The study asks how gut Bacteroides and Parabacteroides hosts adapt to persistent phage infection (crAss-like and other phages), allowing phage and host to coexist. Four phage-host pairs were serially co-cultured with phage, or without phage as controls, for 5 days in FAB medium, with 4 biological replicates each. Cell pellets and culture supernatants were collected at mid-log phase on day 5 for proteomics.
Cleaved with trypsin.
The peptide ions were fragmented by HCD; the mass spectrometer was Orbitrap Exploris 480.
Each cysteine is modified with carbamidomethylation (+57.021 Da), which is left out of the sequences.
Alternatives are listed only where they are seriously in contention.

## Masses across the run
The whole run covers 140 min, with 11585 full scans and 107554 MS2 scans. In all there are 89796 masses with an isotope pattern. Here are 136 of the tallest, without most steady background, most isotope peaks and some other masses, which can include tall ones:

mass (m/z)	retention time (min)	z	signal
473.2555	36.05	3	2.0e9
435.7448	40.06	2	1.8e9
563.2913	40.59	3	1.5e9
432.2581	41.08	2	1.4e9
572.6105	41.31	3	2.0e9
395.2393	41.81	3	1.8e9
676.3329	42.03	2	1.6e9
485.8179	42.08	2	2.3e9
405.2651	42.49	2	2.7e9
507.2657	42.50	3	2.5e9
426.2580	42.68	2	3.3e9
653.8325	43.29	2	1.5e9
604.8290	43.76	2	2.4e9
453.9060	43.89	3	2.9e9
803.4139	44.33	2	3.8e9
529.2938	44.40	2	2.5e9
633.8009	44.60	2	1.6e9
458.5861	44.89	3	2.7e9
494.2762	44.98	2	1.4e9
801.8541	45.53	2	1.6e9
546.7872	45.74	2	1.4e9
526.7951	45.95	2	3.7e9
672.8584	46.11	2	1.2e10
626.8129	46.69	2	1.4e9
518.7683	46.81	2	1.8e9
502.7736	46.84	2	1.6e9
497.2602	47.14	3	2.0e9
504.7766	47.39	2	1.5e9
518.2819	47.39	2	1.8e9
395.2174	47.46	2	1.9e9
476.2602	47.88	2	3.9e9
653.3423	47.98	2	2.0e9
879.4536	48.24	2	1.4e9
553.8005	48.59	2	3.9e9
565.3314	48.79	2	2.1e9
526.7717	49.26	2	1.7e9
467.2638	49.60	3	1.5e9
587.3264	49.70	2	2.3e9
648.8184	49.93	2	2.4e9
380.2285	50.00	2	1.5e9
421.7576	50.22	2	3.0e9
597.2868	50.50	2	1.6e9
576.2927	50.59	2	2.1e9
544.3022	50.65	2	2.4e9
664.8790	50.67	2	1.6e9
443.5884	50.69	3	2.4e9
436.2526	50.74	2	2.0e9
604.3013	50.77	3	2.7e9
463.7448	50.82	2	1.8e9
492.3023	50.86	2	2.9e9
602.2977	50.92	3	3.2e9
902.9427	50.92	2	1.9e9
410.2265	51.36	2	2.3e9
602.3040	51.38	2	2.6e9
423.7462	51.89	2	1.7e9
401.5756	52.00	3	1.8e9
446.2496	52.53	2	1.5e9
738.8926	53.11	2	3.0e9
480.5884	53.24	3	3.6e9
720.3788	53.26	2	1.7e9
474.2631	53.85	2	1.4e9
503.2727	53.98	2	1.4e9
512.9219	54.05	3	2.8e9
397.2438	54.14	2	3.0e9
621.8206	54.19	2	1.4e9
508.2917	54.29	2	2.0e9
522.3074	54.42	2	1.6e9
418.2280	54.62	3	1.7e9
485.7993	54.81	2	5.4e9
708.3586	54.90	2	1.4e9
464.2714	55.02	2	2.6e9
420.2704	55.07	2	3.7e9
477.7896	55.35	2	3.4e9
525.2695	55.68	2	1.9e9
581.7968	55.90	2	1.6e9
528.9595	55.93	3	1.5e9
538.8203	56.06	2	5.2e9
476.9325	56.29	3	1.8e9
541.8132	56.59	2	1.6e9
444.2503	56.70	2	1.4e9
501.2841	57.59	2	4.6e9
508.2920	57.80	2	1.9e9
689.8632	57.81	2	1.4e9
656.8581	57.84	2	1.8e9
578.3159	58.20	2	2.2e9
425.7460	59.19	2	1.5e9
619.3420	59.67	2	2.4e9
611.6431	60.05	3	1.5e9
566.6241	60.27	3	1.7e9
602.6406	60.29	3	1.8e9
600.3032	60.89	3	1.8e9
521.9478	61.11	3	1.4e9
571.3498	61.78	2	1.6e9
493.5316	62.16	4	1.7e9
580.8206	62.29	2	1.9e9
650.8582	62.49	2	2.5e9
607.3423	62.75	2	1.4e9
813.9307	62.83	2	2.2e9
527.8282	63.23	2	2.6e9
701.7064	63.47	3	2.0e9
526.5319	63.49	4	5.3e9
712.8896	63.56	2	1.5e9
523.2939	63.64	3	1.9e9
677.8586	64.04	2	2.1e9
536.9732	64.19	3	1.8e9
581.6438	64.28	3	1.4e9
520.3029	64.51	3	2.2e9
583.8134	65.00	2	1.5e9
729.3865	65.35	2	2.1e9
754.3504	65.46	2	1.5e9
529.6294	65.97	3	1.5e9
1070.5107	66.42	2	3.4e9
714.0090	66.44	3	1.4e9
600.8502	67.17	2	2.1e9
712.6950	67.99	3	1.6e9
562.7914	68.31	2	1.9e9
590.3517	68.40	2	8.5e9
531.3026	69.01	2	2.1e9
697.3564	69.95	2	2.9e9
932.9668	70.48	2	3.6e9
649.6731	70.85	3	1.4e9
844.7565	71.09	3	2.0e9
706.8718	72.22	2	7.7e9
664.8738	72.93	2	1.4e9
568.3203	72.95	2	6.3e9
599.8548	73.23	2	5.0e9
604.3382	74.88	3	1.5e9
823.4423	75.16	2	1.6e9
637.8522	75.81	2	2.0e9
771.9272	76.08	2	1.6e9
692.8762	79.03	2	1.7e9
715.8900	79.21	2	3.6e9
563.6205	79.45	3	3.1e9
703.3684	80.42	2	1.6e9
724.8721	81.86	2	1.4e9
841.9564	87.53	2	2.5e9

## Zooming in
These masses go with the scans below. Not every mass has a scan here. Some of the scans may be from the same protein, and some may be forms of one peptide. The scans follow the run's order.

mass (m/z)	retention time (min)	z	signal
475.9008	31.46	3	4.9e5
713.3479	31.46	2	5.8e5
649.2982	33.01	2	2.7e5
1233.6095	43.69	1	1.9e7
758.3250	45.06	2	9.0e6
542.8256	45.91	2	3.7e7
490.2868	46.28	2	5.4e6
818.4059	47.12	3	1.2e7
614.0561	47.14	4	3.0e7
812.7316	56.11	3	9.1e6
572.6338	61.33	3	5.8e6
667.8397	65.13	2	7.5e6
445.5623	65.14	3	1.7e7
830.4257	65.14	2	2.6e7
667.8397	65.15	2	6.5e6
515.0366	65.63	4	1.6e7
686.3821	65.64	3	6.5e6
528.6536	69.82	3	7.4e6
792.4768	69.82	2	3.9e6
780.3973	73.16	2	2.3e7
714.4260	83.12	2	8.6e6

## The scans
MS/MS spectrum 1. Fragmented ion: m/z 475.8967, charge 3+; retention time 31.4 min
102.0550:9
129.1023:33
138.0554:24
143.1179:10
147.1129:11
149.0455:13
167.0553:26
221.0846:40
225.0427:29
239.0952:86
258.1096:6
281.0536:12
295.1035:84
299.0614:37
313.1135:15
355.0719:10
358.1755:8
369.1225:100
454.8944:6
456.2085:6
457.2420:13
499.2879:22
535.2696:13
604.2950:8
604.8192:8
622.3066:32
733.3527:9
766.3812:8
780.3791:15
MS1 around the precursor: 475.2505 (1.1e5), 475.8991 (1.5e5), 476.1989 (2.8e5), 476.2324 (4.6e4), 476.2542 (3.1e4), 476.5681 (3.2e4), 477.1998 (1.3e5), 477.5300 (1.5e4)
Proposed sequence: KIGEAM(ox)SASSTAEK [0.90]
Source protein: Sigma-54-dependent Fis family transcriptional regulator (DWX27_10735, A0A3E4KPB8, Bacteroides intestinalis)
Fragment assignments: immonium E at 102.0550; y1-H2O at 129.1023; y1 at 147.1129; b7-H2O^2 at 358.1755; b5 at 499.2879; y5 at 535.2696; y6-H2O at 604.2950; y6 at 622.3066; b7 at 733.3527; y8 at 780.3791

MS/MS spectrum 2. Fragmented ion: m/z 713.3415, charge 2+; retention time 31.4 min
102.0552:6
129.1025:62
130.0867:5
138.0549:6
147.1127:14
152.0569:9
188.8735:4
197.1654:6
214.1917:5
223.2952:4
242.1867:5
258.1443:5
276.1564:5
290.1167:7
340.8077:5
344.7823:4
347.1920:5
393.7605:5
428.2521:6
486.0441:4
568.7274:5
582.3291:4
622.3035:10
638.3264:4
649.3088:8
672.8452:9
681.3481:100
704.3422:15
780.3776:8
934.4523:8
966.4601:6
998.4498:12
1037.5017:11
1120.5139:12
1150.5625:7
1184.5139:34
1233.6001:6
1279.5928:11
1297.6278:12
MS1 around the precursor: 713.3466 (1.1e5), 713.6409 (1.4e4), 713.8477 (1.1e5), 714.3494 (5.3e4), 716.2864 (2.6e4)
The same neutral mass as scan 1, in a different charge state and at about the same time. Shared peaks include that scan's y1, y6 and y8.
Proposed sequence: KIGEAM(ox)SASSTAEK [0.90]
Source protein: Sigma-54-dependent Fis family transcriptional regulator (DWX27_10735, A0A3E4KPB8, Bacteroides intestinalis)
Fragment assignments: immonium E at 102.0552; y1-H2O at 129.1025; y1-NH3 at 130.0867; y1 at 147.1127; a2 at 214.1917; b2 at 242.1867; y2-H2O at 258.1443; y2 at 276.1564; y3 at 347.1920; b4 at 428.2521; b6-CH4SO at 582.3291; y6 at 622.3035; y13^2 at 649.3088; p-CH4SO^2 at 681.3481; p-H2O^2 at 704.3422; y8 at 780.3776; y10-CH4SO at 934.4523; y10 at 998.4498; y12-CH4SO at 1120.5139; b12 at 1150.5625; y12 at 1184.5139; y13-CH4SO at 1233.6001; b13 at 1279.5928

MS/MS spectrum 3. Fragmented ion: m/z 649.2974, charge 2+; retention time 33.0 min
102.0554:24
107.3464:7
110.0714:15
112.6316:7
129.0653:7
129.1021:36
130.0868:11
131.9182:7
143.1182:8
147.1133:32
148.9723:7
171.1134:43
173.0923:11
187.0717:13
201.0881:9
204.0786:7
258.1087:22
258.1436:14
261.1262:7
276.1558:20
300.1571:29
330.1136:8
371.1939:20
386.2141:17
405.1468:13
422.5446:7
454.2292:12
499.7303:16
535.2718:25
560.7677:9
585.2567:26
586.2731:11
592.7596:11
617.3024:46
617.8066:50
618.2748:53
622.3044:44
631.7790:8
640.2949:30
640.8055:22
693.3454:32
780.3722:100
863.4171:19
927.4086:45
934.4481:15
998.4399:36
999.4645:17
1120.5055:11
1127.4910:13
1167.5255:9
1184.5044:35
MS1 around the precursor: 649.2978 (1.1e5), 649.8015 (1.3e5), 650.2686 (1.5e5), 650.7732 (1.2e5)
Compared with scan 1, the neutral mass is about 128.09 Da lighter. Shared peaks include that scan's y1, y5, y6 and y8. Shifted by that mass: scan 1's b5 to 371.1939 (b4 here).
Proposed sequence: IGEAM(ox)SASSTAEK [0.99]
Source protein: Sigma-54-dependent Fis family transcriptional regulator (DWX27_10735, A0A3E4KPB8, Bacteroides intestinalis)
Fragment assignments: immonium E at 102.0554; y1-H2O at 129.1021; y1-NH3 at 130.0868; a2 at 143.1182; y1 at 147.1133; b2 at 171.1134; int(TA) at 173.0923; int(GE) at 187.0717; int(EA) at 201.0881; int(GEA) at 258.1087; y2-H2O at 258.1436; y2 at 276.1558; b3 at 300.1571; b4 at 371.1939; int(GEAM(ox)) at 405.1468; b5-CH4SO at 454.2292; y10^2 at 499.7303; y5 at 535.2718; y12^2 at 592.7596; p-CH4SO^2 at 617.3024; p-CH4SO^2 isotope at 617.8066; y6 at 622.3044; p-H2O^2 at 640.2949; y7 at 693.3454; y8 at 780.3722; y9-CH4SO at 863.4171; y9 at 927.4086; y10-CH4SO at 934.4481; y10 at 998.4399; y11 at 1127.4910; y12 at 1184.5044

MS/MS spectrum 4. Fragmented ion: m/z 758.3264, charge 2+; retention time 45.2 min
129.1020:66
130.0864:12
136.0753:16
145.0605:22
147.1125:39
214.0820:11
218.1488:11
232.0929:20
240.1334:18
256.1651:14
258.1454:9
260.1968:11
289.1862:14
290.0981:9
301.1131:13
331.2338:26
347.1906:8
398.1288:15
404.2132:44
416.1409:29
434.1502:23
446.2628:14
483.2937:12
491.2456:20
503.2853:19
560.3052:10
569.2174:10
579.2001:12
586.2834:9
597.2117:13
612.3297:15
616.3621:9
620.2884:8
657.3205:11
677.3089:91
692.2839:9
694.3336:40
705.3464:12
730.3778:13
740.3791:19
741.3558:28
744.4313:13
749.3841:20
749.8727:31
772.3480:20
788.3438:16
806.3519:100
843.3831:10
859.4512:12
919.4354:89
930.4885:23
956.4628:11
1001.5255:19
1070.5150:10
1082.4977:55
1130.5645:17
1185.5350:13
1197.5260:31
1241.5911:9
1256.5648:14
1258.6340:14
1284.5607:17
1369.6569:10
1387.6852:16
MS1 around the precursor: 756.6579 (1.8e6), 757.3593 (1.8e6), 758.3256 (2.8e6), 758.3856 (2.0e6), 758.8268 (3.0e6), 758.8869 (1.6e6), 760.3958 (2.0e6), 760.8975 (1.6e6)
Proposed sequence: SGSSDYLEGESDAAK [0.99]
Source protein: Sigma-54-dependent Fis family transcriptional regulator (DWX27_10735, A0A3E4KPB8, Bacteroides intestinalis)
Fragment assignments: y1-H2O at 129.1020; y1-NH3 at 130.0864; immonium Y at 136.0753; b2 at 145.0605; y1 at 147.1125; b3-H2O at 214.0820; y2 at 218.1488; b3 at 232.0929; y3 at 289.1862; int(SSD) at 290.0981; b4-H2O at 301.1131; y4 at 404.2132; b5-H2O at 416.1409; b5 at 434.1502; y5 at 491.2456; a6 at 569.2174; b6-H2O at 579.2001; b6 at 597.2117; y6 at 620.2884; y7 at 677.3089; b7-H2O at 692.2839; y8-H2O at 788.3438; y8 at 806.3519; y9 at 919.4354; y10 at 1082.4977; y11 at 1197.5260; y12 at 1284.5607
Another precursor seems to contribute: KEQEAADALNNAIK/2 at m/z 757.89, with b2 at 258.1454; y2 at 260.1968; y3 at 331.2338; b5 at 586.2834; b6 at 657.3205; b7 at 772.3480; b8 at 843.3831; b9 at 956.4628; b10 at 1070.5150

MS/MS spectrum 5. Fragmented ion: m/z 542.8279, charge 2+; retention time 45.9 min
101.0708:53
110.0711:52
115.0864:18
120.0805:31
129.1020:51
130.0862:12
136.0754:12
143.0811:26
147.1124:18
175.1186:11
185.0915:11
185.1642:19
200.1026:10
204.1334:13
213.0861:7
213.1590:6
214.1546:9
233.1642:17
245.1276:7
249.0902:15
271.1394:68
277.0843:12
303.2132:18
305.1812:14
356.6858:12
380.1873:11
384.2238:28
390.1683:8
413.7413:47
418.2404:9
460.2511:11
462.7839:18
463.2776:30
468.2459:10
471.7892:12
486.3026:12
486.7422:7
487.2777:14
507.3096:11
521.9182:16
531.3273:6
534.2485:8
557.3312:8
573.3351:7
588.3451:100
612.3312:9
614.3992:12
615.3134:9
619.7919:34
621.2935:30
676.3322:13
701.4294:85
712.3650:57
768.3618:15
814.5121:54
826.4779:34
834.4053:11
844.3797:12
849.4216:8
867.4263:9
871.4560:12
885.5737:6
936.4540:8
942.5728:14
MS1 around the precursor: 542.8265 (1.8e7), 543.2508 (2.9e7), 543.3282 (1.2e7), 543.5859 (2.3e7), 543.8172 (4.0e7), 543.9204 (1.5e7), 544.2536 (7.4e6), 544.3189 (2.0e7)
Proposed sequence: AAQLLGIDRK [0.99]
Source protein: Sigma-54-dependent Fis family transcriptional regulator (DWX27_10735, A0A3E4KPB8, Bacteroides intestinalis)
Fragment assignments: immonium Q at 101.0708; a2 at 115.0864; y1-H2O at 129.1020; y1-NH3 at 130.0862; b2 at 143.0811; y1 at 147.1124; b3 at 271.1394; y2 at 303.2132; b4 at 384.2238; y3 at 418.2404; y8-H2O^2 at 462.7839; y8-NH3^2 at 463.2776; y8^2 at 471.7892; y9^2 at 507.3096; y4 at 531.3273; y5 at 588.3451; y6 at 701.4294; y7 at 814.5121; y8 at 942.5728
Another precursor seems to contribute: M(ox)EISNTSHPFYTGK/3 at m/z 543.25, with y2 at 204.1334; b2 at 277.0843; y3 at 305.1812; b3 at 390.1683; y4 at 468.2459; y5 at 615.3134; y6 at 712.3650; y7 at 849.4216; y8 at 936.4540

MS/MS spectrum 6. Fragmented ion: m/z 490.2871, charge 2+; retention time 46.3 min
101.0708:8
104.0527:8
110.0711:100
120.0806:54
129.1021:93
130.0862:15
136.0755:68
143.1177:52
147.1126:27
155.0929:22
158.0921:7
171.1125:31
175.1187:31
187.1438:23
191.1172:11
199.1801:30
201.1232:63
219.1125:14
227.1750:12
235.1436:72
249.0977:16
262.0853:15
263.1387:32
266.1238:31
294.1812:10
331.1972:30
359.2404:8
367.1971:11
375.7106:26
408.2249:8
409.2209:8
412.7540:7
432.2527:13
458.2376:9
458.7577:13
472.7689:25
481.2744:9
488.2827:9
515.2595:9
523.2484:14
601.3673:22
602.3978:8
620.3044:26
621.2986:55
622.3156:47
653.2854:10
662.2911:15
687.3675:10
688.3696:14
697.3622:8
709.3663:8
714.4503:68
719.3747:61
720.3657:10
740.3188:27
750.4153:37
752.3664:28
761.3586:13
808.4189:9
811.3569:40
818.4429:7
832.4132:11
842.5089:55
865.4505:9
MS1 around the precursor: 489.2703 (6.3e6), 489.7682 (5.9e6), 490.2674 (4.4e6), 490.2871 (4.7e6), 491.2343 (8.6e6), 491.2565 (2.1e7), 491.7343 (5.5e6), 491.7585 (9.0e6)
Proposed sequence: HQIIEALR [0.99]
Source protein: Sigma-54-dependent Fis family transcriptional regulator (DWX27_10735, A0A3E4KPB8, Bacteroides intestinalis)
Fragment assignments: immonium Q at 101.0708; immonium H at 110.0711; y1-NH3 at 158.0921; y1 at 175.1187; b2-NH3 at 249.0977; b2 at 266.1238; y3 at 359.2404; y7-H2O^2 at 412.7540; y4 at 488.2827; y5 at 601.3673; y6 at 714.4503; y7 at 842.5089
Another precursor seems to contribute: YVVMSAPSK/2 at m/z 491.26, with y1 at 147.1126; b2 at 263.1387; y3 at 331.1972; y6 at 620.3044; y7 at 719.3747; y8 at 818.4429

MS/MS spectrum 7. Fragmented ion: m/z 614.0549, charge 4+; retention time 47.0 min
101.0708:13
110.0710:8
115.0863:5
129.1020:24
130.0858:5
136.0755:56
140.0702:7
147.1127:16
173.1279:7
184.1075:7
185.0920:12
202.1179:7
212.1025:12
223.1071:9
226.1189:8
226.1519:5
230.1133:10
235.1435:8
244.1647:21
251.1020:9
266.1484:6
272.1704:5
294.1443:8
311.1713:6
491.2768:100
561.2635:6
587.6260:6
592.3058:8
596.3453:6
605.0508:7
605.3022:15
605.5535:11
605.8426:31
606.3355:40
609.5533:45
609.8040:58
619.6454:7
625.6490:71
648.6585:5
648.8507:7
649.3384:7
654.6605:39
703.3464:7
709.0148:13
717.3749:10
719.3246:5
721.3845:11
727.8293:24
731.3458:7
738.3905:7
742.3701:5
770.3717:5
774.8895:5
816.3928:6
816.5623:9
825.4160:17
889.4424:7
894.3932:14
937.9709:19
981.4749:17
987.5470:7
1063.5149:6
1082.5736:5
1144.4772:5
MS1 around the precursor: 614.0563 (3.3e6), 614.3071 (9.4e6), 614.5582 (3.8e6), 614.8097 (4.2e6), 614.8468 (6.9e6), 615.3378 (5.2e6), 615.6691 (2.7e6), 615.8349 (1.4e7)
Proposed sequence: QTVYSPQTDHLSDPNRPSVSPK [0.99]
Source protein: Sigma-54-dependent Fis family transcriptional regulator (DWX27_10735, A0A3E4KPB8, Bacteroides intestinalis)
Fragment assignments: a1 at 101.0708; immonium H at 110.0710; y1-H2O at 129.1020; y1-NH3 at 130.0858; immonium Y at 136.0755; y1 at 147.1127; int(SP) at 185.0920; a2 at 202.1179; b2-H2O at 212.1025; int(YS-CO) at 223.1071; int(PQ) at 226.1189; b2 at 230.1133; y2 at 244.1647; int(YS) at 251.1020; b3-H2O at 311.1713; y9^2 at 491.2768; b5-H2O at 561.2635; y11^2 at 592.3058; y6-H2O at 596.3453; p-H2O^4 at 609.5533; p-NH3^4 at 609.8040; y17^3 at 625.6490; y12^2 at 648.8507; y18^3 at 654.6605; y19^3 at 709.0148; y13^2 at 717.3749; b13-H2O^2 at 727.8293; y14^2 at 774.8895; y15^2 at 825.4160; y16^2 at 889.4424; y17^2 at 937.9709

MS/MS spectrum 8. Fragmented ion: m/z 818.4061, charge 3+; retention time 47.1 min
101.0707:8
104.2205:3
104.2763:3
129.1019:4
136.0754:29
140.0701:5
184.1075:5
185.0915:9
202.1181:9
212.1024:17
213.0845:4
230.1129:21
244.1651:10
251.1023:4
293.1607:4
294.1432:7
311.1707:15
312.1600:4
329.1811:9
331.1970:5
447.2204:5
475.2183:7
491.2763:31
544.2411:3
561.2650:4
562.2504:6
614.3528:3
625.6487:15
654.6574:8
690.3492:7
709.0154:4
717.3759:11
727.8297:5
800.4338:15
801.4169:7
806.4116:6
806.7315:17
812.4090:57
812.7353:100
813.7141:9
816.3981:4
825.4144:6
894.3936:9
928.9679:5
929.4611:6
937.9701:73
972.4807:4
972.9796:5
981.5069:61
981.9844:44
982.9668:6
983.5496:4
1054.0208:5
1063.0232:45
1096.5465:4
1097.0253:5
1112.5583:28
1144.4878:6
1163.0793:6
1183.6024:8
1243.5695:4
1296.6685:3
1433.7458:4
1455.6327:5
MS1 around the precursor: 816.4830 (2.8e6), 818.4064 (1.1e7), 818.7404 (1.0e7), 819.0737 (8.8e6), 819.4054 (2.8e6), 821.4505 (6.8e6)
Same neutral mass as scan 7, at another charge and at about the same time. The peaks in common include scan 7's b2, y2, y9^2, y13^2, y15^2, y17^2 and y19^3.
Proposed sequence: QTVYSPQTDHLSDPNRPSVSPK [0.99]
Source protein: Sigma-54-dependent Fis family transcriptional regulator (DWX27_10735, A0A3E4KPB8, Bacteroides intestinalis)
Fragment assignments: a1 at 101.0707; y1-H2O at 129.1019; immonium Y at 136.0754; int(SP) at 185.0915; a2 at 202.1181; b2-H2O at 212.1024; b2-NH3 at 213.0845; b2 at 230.1129; y2 at 244.1651; int(YS) at 251.1023; b3-H2O at 311.1707; b3 at 329.1811; y3 at 331.1970; int(VYSP) at 447.2204; b4-NH3 at 475.2183; y9^2 at 491.2763; b5-H2O at 561.2650; b5-NH3 at 562.2504; y6 at 614.3528; y19^3 at 709.0154; y13^2 at 717.3759; b13-H2O^2 at 727.8297; p-H2O^3 at 812.4090; p-NH3^3 at 812.7353; y15^2 at 825.4144; y17-H2O^2 at 928.9679; y17-NH3^2 at 929.4611; y17^2 at 937.9701; y18-H2O^2 at 972.4807; y18-NH3^2 at 972.9796; y19-H2O^2 at 1054.0208; y19^2 at 1063.0232; y20^2 at 1112.5583; y21^2 at 1163.0793; y11 at 1183.6024; y13 at 1433.7458; b13-NH3 at 1455.6327

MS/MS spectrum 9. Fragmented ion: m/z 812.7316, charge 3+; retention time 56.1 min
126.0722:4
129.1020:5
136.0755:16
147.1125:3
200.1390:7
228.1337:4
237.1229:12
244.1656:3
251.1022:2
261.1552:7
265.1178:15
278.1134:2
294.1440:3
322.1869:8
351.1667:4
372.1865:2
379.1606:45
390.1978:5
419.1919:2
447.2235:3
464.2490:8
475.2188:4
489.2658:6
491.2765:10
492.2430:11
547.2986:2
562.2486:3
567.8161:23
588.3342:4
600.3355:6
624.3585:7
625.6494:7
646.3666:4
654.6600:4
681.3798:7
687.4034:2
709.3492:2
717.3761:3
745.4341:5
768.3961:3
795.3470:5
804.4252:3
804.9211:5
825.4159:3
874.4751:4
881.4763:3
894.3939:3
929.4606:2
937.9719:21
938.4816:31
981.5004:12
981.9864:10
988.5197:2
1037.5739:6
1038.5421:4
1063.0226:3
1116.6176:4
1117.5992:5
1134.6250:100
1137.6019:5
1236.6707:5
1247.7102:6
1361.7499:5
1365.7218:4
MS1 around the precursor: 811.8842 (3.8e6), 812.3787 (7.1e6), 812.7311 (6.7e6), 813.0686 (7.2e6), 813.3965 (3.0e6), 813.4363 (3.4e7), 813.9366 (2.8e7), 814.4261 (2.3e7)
Relative to scan 7, the neutral mass is about 17.02 Da lighter. The peaks in common include scan 7's y1, y2, y9^2, y13^2, y15^2 and y17^2.
Proposed sequence: (pyro)-QTVYSPQTDHLSDPNRPSVSPK [0.90]
Source protein: Sigma-54-dependent Fis family transcriptional regulator (DWX27_10735, A0A3E4KPB8, Bacteroides intestinalis)
Fragment assignments: y1-H2O at 129.1020; immonium Y at 136.0755; y1 at 147.1125; y2 at 244.1656; b3-H2O at 294.1440; a4 at 447.2235; b4 at 475.2188; y9^2 at 491.2765; b5 at 562.2486; y13^2 at 717.3761; y15^2 at 825.4159; y17-NH3^2 at 929.4606; y17^2 at 937.9719; y17^2 isotope at 938.4816; y18^2 at 981.5004; y19^2 at 1063.0226
Another precursor seems to contribute: TYNLPVGGHVVVENK/2 at m/z 813.43, with y2 at 261.1552; b2 at 265.1178; b3 at 379.1606; y3 at 390.1978; y4 at 489.2658; b4 at 492.2430; y5 at 588.3342; y6 at 687.4034; y10 at 1037.5739; b10 at 1038.5421; y11 at 1134.6250; b11 at 1137.6019; b12 at 1236.6707; y12 at 1247.7102; y13 at 1361.7499; b13 at 1365.7218

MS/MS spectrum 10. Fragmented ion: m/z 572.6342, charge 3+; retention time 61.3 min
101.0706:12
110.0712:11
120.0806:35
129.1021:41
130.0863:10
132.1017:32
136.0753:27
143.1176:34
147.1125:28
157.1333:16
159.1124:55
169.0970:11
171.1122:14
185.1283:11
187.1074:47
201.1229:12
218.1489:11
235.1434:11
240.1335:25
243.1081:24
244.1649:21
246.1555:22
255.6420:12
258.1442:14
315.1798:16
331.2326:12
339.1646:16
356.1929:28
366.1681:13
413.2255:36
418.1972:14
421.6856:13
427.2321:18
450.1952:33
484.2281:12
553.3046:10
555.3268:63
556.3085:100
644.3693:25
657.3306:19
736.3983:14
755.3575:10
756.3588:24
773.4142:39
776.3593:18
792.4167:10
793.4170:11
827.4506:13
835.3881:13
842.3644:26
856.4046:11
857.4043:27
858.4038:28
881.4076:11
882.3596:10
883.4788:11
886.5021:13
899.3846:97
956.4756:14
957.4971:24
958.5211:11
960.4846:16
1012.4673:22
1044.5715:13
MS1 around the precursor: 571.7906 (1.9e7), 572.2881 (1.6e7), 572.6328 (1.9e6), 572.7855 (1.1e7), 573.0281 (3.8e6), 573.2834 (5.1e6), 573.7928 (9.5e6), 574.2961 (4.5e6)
Proposed sequence: RAGQPFVAIDCGSIPK [0.90]
Source protein: Sigma-54-dependent Fis family transcriptional regulator (DWX27_10735, A0A3E4KPB8, Bacteroides intestinalis)
Fragment assignments: immonium Q at 101.0706; immonium F at 120.0806; y1-H2O at 129.1021; y1-NH3 at 130.0863; y1 at 147.1125; y2 at 244.1649; b5^2 at 255.6420; b4 at 413.2255; y7 at 776.3593; b8 at 827.4506; y9 at 960.4846
Another precursor seems to contribute: VSALEAAINGAK/2 at m/z 572.32, with b2 at 187.1074; y2 at 218.1489; b3 at 258.1442; y7 at 644.3693; y8 at 773.4142; y9 at 886.5021; y11 at 1044.5715

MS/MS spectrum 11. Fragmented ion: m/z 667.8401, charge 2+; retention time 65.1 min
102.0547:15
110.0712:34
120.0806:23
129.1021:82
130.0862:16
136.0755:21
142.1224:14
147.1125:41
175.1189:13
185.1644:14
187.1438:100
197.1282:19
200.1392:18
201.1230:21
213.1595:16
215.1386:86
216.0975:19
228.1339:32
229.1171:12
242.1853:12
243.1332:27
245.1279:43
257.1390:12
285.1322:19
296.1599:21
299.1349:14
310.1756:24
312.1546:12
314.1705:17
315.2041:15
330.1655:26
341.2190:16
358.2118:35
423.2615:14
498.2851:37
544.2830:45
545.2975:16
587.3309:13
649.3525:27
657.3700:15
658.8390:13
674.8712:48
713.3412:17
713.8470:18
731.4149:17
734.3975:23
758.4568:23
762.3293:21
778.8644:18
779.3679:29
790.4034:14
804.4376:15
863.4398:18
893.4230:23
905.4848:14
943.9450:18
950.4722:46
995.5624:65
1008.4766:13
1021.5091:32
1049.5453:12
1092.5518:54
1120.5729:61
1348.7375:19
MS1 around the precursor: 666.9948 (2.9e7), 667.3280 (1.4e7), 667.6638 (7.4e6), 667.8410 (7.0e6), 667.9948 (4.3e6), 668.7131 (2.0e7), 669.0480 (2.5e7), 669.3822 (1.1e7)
Proposed sequence: ELAASEFFGHVK [0.99]
Source protein: Sigma-54-dependent Fis family transcriptional regulator (DWX27_10735, A0A3E4KPB8, Bacteroides intestinalis)
Fragment assignments: a1 at 102.0547; immonium H at 110.0712; immonium F at 120.0806; y1-H2O at 129.1021; y1-NH3 at 130.0862; y1 at 147.1125; a2 at 215.1386; b2 at 243.1332; b3-H2O at 296.1599; b3 at 314.1705; y5 at 587.3309; p-H2O^2 at 658.8390; y6 at 734.3975; y7 at 863.4398; y8 at 950.4722; y9 at 1021.5091; y10 at 1092.5518
Another precursor seems to contribute: TIGGTTFLPGTNR/2 at m/z 667.86, with y1 at 175.1189; y5 at 544.2830; y6 at 657.3700; y7 at 804.4376; y8 at 905.4848; y11 at 1120.5729

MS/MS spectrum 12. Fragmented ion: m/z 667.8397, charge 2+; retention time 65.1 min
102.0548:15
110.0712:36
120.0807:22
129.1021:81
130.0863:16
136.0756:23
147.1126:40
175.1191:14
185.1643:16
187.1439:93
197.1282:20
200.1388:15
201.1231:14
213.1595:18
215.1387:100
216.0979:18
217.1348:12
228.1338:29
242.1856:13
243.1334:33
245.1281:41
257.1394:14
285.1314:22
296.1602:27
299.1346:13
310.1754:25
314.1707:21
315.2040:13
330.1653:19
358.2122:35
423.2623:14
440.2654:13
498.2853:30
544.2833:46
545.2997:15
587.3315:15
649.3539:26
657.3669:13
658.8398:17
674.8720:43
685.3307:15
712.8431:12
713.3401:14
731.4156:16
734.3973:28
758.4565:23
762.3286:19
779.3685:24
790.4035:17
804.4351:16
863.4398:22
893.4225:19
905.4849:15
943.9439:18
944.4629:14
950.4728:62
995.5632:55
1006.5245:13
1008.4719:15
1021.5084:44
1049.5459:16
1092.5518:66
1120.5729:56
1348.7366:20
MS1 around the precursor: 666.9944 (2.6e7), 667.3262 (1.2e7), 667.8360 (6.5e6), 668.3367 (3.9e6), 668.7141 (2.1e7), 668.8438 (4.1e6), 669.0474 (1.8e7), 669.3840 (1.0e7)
The same precursor as scan 11 and at about the same time. Shared peaks include scan 11's b3, y1, y5, y6, y7, y8, y9 and y10.
Proposed sequence: ELAASEFFGHVK [0.99]
Source protein: Sigma-54-dependent Fis family transcriptional regulator (DWX27_10735, A0A3E4KPB8, Bacteroides intestinalis)
Fragment assignments: a1 at 102.0548; immonium H at 110.0712; immonium F at 120.0807; y1-H2O at 129.1021; y1-NH3 at 130.0863; y1 at 147.1126; a2 at 215.1387; b2 at 243.1334; b3-H2O at 296.1602; b3 at 314.1707; y4 at 440.2654; y5 at 587.3315; p-H2O^2 at 658.8398; y6 at 734.3973; y7 at 863.4398; y8 at 950.4728; y9 at 1021.5084; y10 at 1092.5518
Another precursor seems to contribute: TIGGTTFLPGTNR/2 at m/z 667.86, with y1 at 175.1191; y5 at 544.2833; y6 at 657.3669; y7 at 804.4351; y8 at 905.4849; y9 at 1006.5245; y11 at 1120.5729

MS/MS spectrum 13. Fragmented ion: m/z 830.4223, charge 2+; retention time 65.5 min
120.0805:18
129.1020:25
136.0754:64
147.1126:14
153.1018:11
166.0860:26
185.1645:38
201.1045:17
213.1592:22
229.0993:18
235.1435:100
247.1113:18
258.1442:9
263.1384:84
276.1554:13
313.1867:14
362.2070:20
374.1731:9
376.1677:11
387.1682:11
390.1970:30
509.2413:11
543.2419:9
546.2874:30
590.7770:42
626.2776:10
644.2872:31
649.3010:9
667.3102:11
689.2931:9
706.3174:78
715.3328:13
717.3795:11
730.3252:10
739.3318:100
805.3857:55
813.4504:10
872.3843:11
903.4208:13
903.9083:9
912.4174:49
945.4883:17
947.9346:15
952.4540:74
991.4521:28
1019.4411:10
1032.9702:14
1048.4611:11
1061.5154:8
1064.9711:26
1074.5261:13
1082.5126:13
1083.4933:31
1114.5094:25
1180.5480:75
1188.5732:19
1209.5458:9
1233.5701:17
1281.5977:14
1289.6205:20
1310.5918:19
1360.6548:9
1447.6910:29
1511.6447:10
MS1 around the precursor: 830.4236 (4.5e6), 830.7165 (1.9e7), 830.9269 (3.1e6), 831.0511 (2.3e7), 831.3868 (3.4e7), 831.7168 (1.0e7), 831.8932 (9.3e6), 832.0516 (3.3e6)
Proposed sequence: LVSATNEDLEQAIEK [0.90]
Source protein: Sigma-54-dependent Fis family transcriptional regulator (DWX27_10735, A0A3E4KPB8, Bacteroides intestinalis)
Fragment assignments: y1-H2O at 129.1020; y1 at 147.1126; a2 at 185.1645; b2 at 213.1592; y2-H2O at 258.1442; y2 at 276.1554; y6 at 717.3795; y8 at 945.4883; y9 at 1074.5261; y10 at 1188.5732; y11 at 1289.6205; y12 at 1360.6548; y13 at 1447.6910
Another precursor seems to contribute: YVVM(ox)SAPSKDDTPMFVCGVNEK/3 at m/z 830.71, with b2 at 263.1384; b3 at 362.2070; y3 at 390.1970; b4 at 509.2413; y5 at 546.2874; b6 at 667.3102; y6 at 706.3174; y7 at 805.3857; y8 at 952.4540; y9 at 1083.4933; y10 at 1180.5480; b11 at 1209.5458; y11 at 1281.5977; b12 at 1310.5918; y13 at 1511.6447

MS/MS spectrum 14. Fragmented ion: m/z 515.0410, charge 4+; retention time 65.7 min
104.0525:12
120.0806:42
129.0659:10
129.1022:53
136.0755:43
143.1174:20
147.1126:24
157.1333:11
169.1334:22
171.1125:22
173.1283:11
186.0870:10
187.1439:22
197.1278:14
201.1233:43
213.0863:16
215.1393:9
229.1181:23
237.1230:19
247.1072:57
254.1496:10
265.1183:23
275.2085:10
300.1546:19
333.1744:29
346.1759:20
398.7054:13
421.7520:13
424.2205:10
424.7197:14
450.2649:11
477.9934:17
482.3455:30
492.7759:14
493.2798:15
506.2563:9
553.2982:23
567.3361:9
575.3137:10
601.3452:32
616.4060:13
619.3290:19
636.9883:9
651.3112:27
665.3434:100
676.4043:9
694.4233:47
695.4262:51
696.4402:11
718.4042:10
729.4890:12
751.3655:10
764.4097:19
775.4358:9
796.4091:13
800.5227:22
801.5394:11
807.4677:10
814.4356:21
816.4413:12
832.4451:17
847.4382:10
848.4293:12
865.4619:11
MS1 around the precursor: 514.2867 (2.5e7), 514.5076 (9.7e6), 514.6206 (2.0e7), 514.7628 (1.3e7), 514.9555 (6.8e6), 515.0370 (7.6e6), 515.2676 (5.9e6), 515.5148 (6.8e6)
Proposed sequence: LGASDYVAKPVNPDELLKK [0.90]
Source protein: Sigma-54-dependent Fis family transcriptional regulator (DWX27_10735, A0A3E4KPB8, Bacteroides intestinalis)
Fragment assignments: y1-H2O at 129.1022; immonium Y at 136.0755; a2 at 143.1174; y1 at 147.1126; b2 at 171.1125; y2 at 275.2085; y7^2 at 421.7520; y12^2 at 676.4043; y14^2 at 807.4677
Another precursor seems to contribute: DLALLIDKK/2 at m/z 514.82, with b2 at 229.1181; b3 at 300.1546; y5 at 616.4060; y6 at 729.4890; y7 at 800.5227

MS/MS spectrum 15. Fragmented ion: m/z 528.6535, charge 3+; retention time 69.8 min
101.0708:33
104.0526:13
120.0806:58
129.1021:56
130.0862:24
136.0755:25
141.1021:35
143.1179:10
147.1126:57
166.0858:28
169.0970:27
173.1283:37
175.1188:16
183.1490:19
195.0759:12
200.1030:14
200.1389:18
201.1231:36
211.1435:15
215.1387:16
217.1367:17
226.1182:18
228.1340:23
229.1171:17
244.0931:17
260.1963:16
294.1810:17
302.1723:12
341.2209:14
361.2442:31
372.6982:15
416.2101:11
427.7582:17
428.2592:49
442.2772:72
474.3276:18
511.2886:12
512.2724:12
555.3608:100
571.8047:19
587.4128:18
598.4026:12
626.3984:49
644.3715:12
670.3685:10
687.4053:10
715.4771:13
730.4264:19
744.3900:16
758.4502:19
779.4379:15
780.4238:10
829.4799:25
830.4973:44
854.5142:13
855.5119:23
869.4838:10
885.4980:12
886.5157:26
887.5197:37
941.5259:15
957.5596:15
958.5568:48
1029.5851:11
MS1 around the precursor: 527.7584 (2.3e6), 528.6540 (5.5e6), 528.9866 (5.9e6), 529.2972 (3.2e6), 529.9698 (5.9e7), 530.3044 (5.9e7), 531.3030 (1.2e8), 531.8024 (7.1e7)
Proposed sequence: RATLLAQDQLITLK [0.99]
Source protein: Sigma-54-dependent Fis family transcriptional regulator (DWX27_10735, A0A3E4KPB8, Bacteroides intestinalis)
Fragment assignments: immonium Q at 101.0708; y1-H2O at 129.1021; y1-NH3 at 130.0862; y1 at 147.1126; y2 at 260.1963; y3 at 361.2442; b4 at 442.2772; y4 at 474.3276; b5 at 555.3608; y5 at 587.4128; a6 at 598.4026; b6 at 626.3984; y6 at 715.4771; y7 at 830.4973; b8 at 869.4838; y8-NH3 at 941.5259; y8 at 958.5568; y9 at 1029.5851

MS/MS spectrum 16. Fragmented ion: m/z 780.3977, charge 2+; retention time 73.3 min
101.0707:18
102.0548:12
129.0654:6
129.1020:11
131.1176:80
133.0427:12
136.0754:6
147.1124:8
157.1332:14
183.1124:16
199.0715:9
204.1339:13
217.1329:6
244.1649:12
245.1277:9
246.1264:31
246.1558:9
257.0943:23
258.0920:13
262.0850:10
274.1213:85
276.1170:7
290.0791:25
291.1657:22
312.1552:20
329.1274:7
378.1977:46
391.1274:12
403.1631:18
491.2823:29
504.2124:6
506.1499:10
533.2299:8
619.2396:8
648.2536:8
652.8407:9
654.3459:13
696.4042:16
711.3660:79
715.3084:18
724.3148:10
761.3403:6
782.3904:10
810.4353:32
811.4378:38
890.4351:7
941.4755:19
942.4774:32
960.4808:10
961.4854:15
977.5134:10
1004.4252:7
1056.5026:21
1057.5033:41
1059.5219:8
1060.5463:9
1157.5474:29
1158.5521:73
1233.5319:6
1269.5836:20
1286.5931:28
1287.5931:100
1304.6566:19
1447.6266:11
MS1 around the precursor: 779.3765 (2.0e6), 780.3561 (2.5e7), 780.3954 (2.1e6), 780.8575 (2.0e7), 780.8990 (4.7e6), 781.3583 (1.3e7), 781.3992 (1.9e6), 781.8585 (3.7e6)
Compared with scan 10, the neutral mass is about 156.10 Da lighter. Shared peaks include scan 10's y1, y2 and y9.
Proposed sequence: AGQPFVAIDCGSIPK [0.90]
Source protein: Sigma-54-dependent Fis family transcriptional regulator (DWX27_10735, A0A3E4KPB8, Bacteroides intestinalis)
Fragment assignments: a2 at 101.0707; b2 at 129.0654; y1-H2O at 129.1020; immonium C(cam) at 133.0427; y1 at 147.1124; y2 at 244.1649; y9-H2O at 942.4774; y9 at 960.4808
Another precursor seems to contribute: LCETDMVGYLSSGK/2 at m/z 780.35, with y2 at 204.1339; b2 at 274.1213; y3 at 291.1657; y4 at 378.1977; b3 at 403.1631; y5 at 491.2823; b4 at 504.2124; b5 at 619.2396; y6 at 654.3459; y7 at 711.3660; y8 at 810.4353; y9 at 941.4755; y10 at 1056.5026; y11 at 1157.5474; y12 at 1286.5931

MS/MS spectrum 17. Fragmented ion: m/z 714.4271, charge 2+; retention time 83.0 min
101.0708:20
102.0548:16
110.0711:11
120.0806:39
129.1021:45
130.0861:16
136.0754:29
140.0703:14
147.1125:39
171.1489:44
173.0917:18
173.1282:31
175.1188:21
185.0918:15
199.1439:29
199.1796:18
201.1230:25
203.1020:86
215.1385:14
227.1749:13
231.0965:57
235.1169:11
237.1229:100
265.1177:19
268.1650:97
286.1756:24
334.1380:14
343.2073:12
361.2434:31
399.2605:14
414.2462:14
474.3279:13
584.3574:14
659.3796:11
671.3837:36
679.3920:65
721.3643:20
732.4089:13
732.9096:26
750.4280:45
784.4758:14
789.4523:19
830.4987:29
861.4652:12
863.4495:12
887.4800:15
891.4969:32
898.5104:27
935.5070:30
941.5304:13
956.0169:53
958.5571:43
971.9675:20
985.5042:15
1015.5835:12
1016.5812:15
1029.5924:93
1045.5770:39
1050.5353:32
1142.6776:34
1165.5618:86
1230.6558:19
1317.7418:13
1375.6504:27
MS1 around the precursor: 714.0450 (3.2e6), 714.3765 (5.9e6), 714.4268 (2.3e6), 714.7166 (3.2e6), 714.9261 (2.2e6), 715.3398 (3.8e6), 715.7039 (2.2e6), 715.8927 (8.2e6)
Against scan 15, this peptide measures about 156.10 Da lighter. Shared peaks include scan 15's y1, y3, y4, y7, y8 and y9. Moved by the same mass: that scan's b4 to 286.1756 (b3 here), b5 to 399.2605 (b4 here).
Proposed sequence: ATLLAQDQLITLK [0.99]
Source protein: Sigma-54-dependent Fis family transcriptional regulator (DWX27_10735, A0A3E4KPB8, Bacteroides intestinalis)
Fragment assignments: immonium Q at 101.0708; y1-H2O at 129.1021; y1-NH3 at 130.0861; y1 at 147.1125; b2 at 173.0917; b3-H2O at 268.1650; b3 at 286.1756; y3 at 361.2434; b4 at 399.2605; y4 at 474.3279; y7 at 830.4987; y8-NH3 at 941.5304; y8 at 958.5571; y9 at 1029.5924; y10 at 1142.6776
Another precursor seems to contribute: TYDDGQAPFLFR/2 at m/z 715.34, with y1 at 175.1188; b2 at 265.1177; y5 at 679.3920; y6 at 750.4280; y8 at 935.5070; y9 at 1050.5353; y10 at 1165.5618

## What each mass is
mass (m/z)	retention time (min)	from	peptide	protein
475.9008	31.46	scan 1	KIGEAM(ox)SASSTAEK	Sigma-54-dependent Fis family transcriptional regulator (A0A3E4KPB8)
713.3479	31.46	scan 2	KIGEAM(ox)SASSTAEK	Sigma-54-dependent Fis family transcriptional regulator (A0A3E4KPB8)
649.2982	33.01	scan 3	IGEAM(ox)SASSTAEK	Sigma-54-dependent Fis family transcriptional regulator (A0A3E4KPB8)
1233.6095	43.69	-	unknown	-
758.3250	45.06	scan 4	SGSSDYLEGESDAAK	Sigma-54-dependent Fis family transcriptional regulator (A0A3E4KPB8)
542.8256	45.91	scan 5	AAQLLGIDRK	Sigma-54-dependent Fis family transcriptional regulator (A0A3E4KPB8)
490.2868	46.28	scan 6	HQIIEALR	Sigma-54-dependent Fis family transcriptional regulator (A0A3E4KPB8)
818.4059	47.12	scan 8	QTVYSPQTDHLSDPNRPSVSPK	Sigma-54-dependent Fis family transcriptional regulator (A0A3E4KPB8)
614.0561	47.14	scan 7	QTVYSPQTDHLSDPNRPSVSPK	Sigma-54-dependent Fis family transcriptional regulator (A0A3E4KPB8)
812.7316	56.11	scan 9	(pyro)-QTVYSPQTDHLSDPNRPSVSPK	Sigma-54-dependent Fis family transcriptional regulator (A0A3E4KPB8)
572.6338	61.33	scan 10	RAGQPFVAIDCGSIPK	Sigma-54-dependent Fis family transcriptional regulator (A0A3E4KPB8)
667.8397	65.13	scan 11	ELAASEFFGHVK	Sigma-54-dependent Fis family transcriptional regulator (A0A3E4KPB8)
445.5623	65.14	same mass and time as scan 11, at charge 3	ELAASEFFGHVK	Sigma-54-dependent Fis family transcriptional regulator (A0A3E4KPB8)
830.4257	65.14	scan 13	LVSATNEDLEQAIEK	Sigma-54-dependent Fis family transcriptional regulator (A0A3E4KPB8)
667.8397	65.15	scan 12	ELAASEFFGHVK	Sigma-54-dependent Fis family transcriptional regulator (A0A3E4KPB8)
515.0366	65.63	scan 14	LGASDYVAKPVNPDELLKK	Sigma-54-dependent Fis family transcriptional regulator (A0A3E4KPB8)
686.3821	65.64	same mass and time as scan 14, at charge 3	LGASDYVAKPVNPDELLKK	Sigma-54-dependent Fis family transcriptional regulator (A0A3E4KPB8)
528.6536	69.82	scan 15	RATLLAQDQLITLK	Sigma-54-dependent Fis family transcriptional regulator (A0A3E4KPB8)
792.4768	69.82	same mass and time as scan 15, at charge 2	RATLLAQDQLITLK	Sigma-54-dependent Fis family transcriptional regulator (A0A3E4KPB8)
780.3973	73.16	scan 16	AGQPFVAIDCGSIPK	Sigma-54-dependent Fis family transcriptional regulator (A0A3E4KPB8)
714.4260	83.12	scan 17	ATLLAQDQLITLK	Sigma-54-dependent Fis family transcriptional regulator (A0A3E4KPB8)

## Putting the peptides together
- Scans 1, 2, 3, 4, 5, 6, 7, 8, 9, 10, 11, 12, 13, 14, 15, 16 and 17: 13 peptides of Sigma-54-dependent Fis family transcriptional regulator (DWX27_10735, A0A3E4KPB8, Bacteroides intestinalis). These scans cover residues 94-147, 165-179, 218-245, 307-321, 397-410, 435-442 and 451-460 of its 473 residues.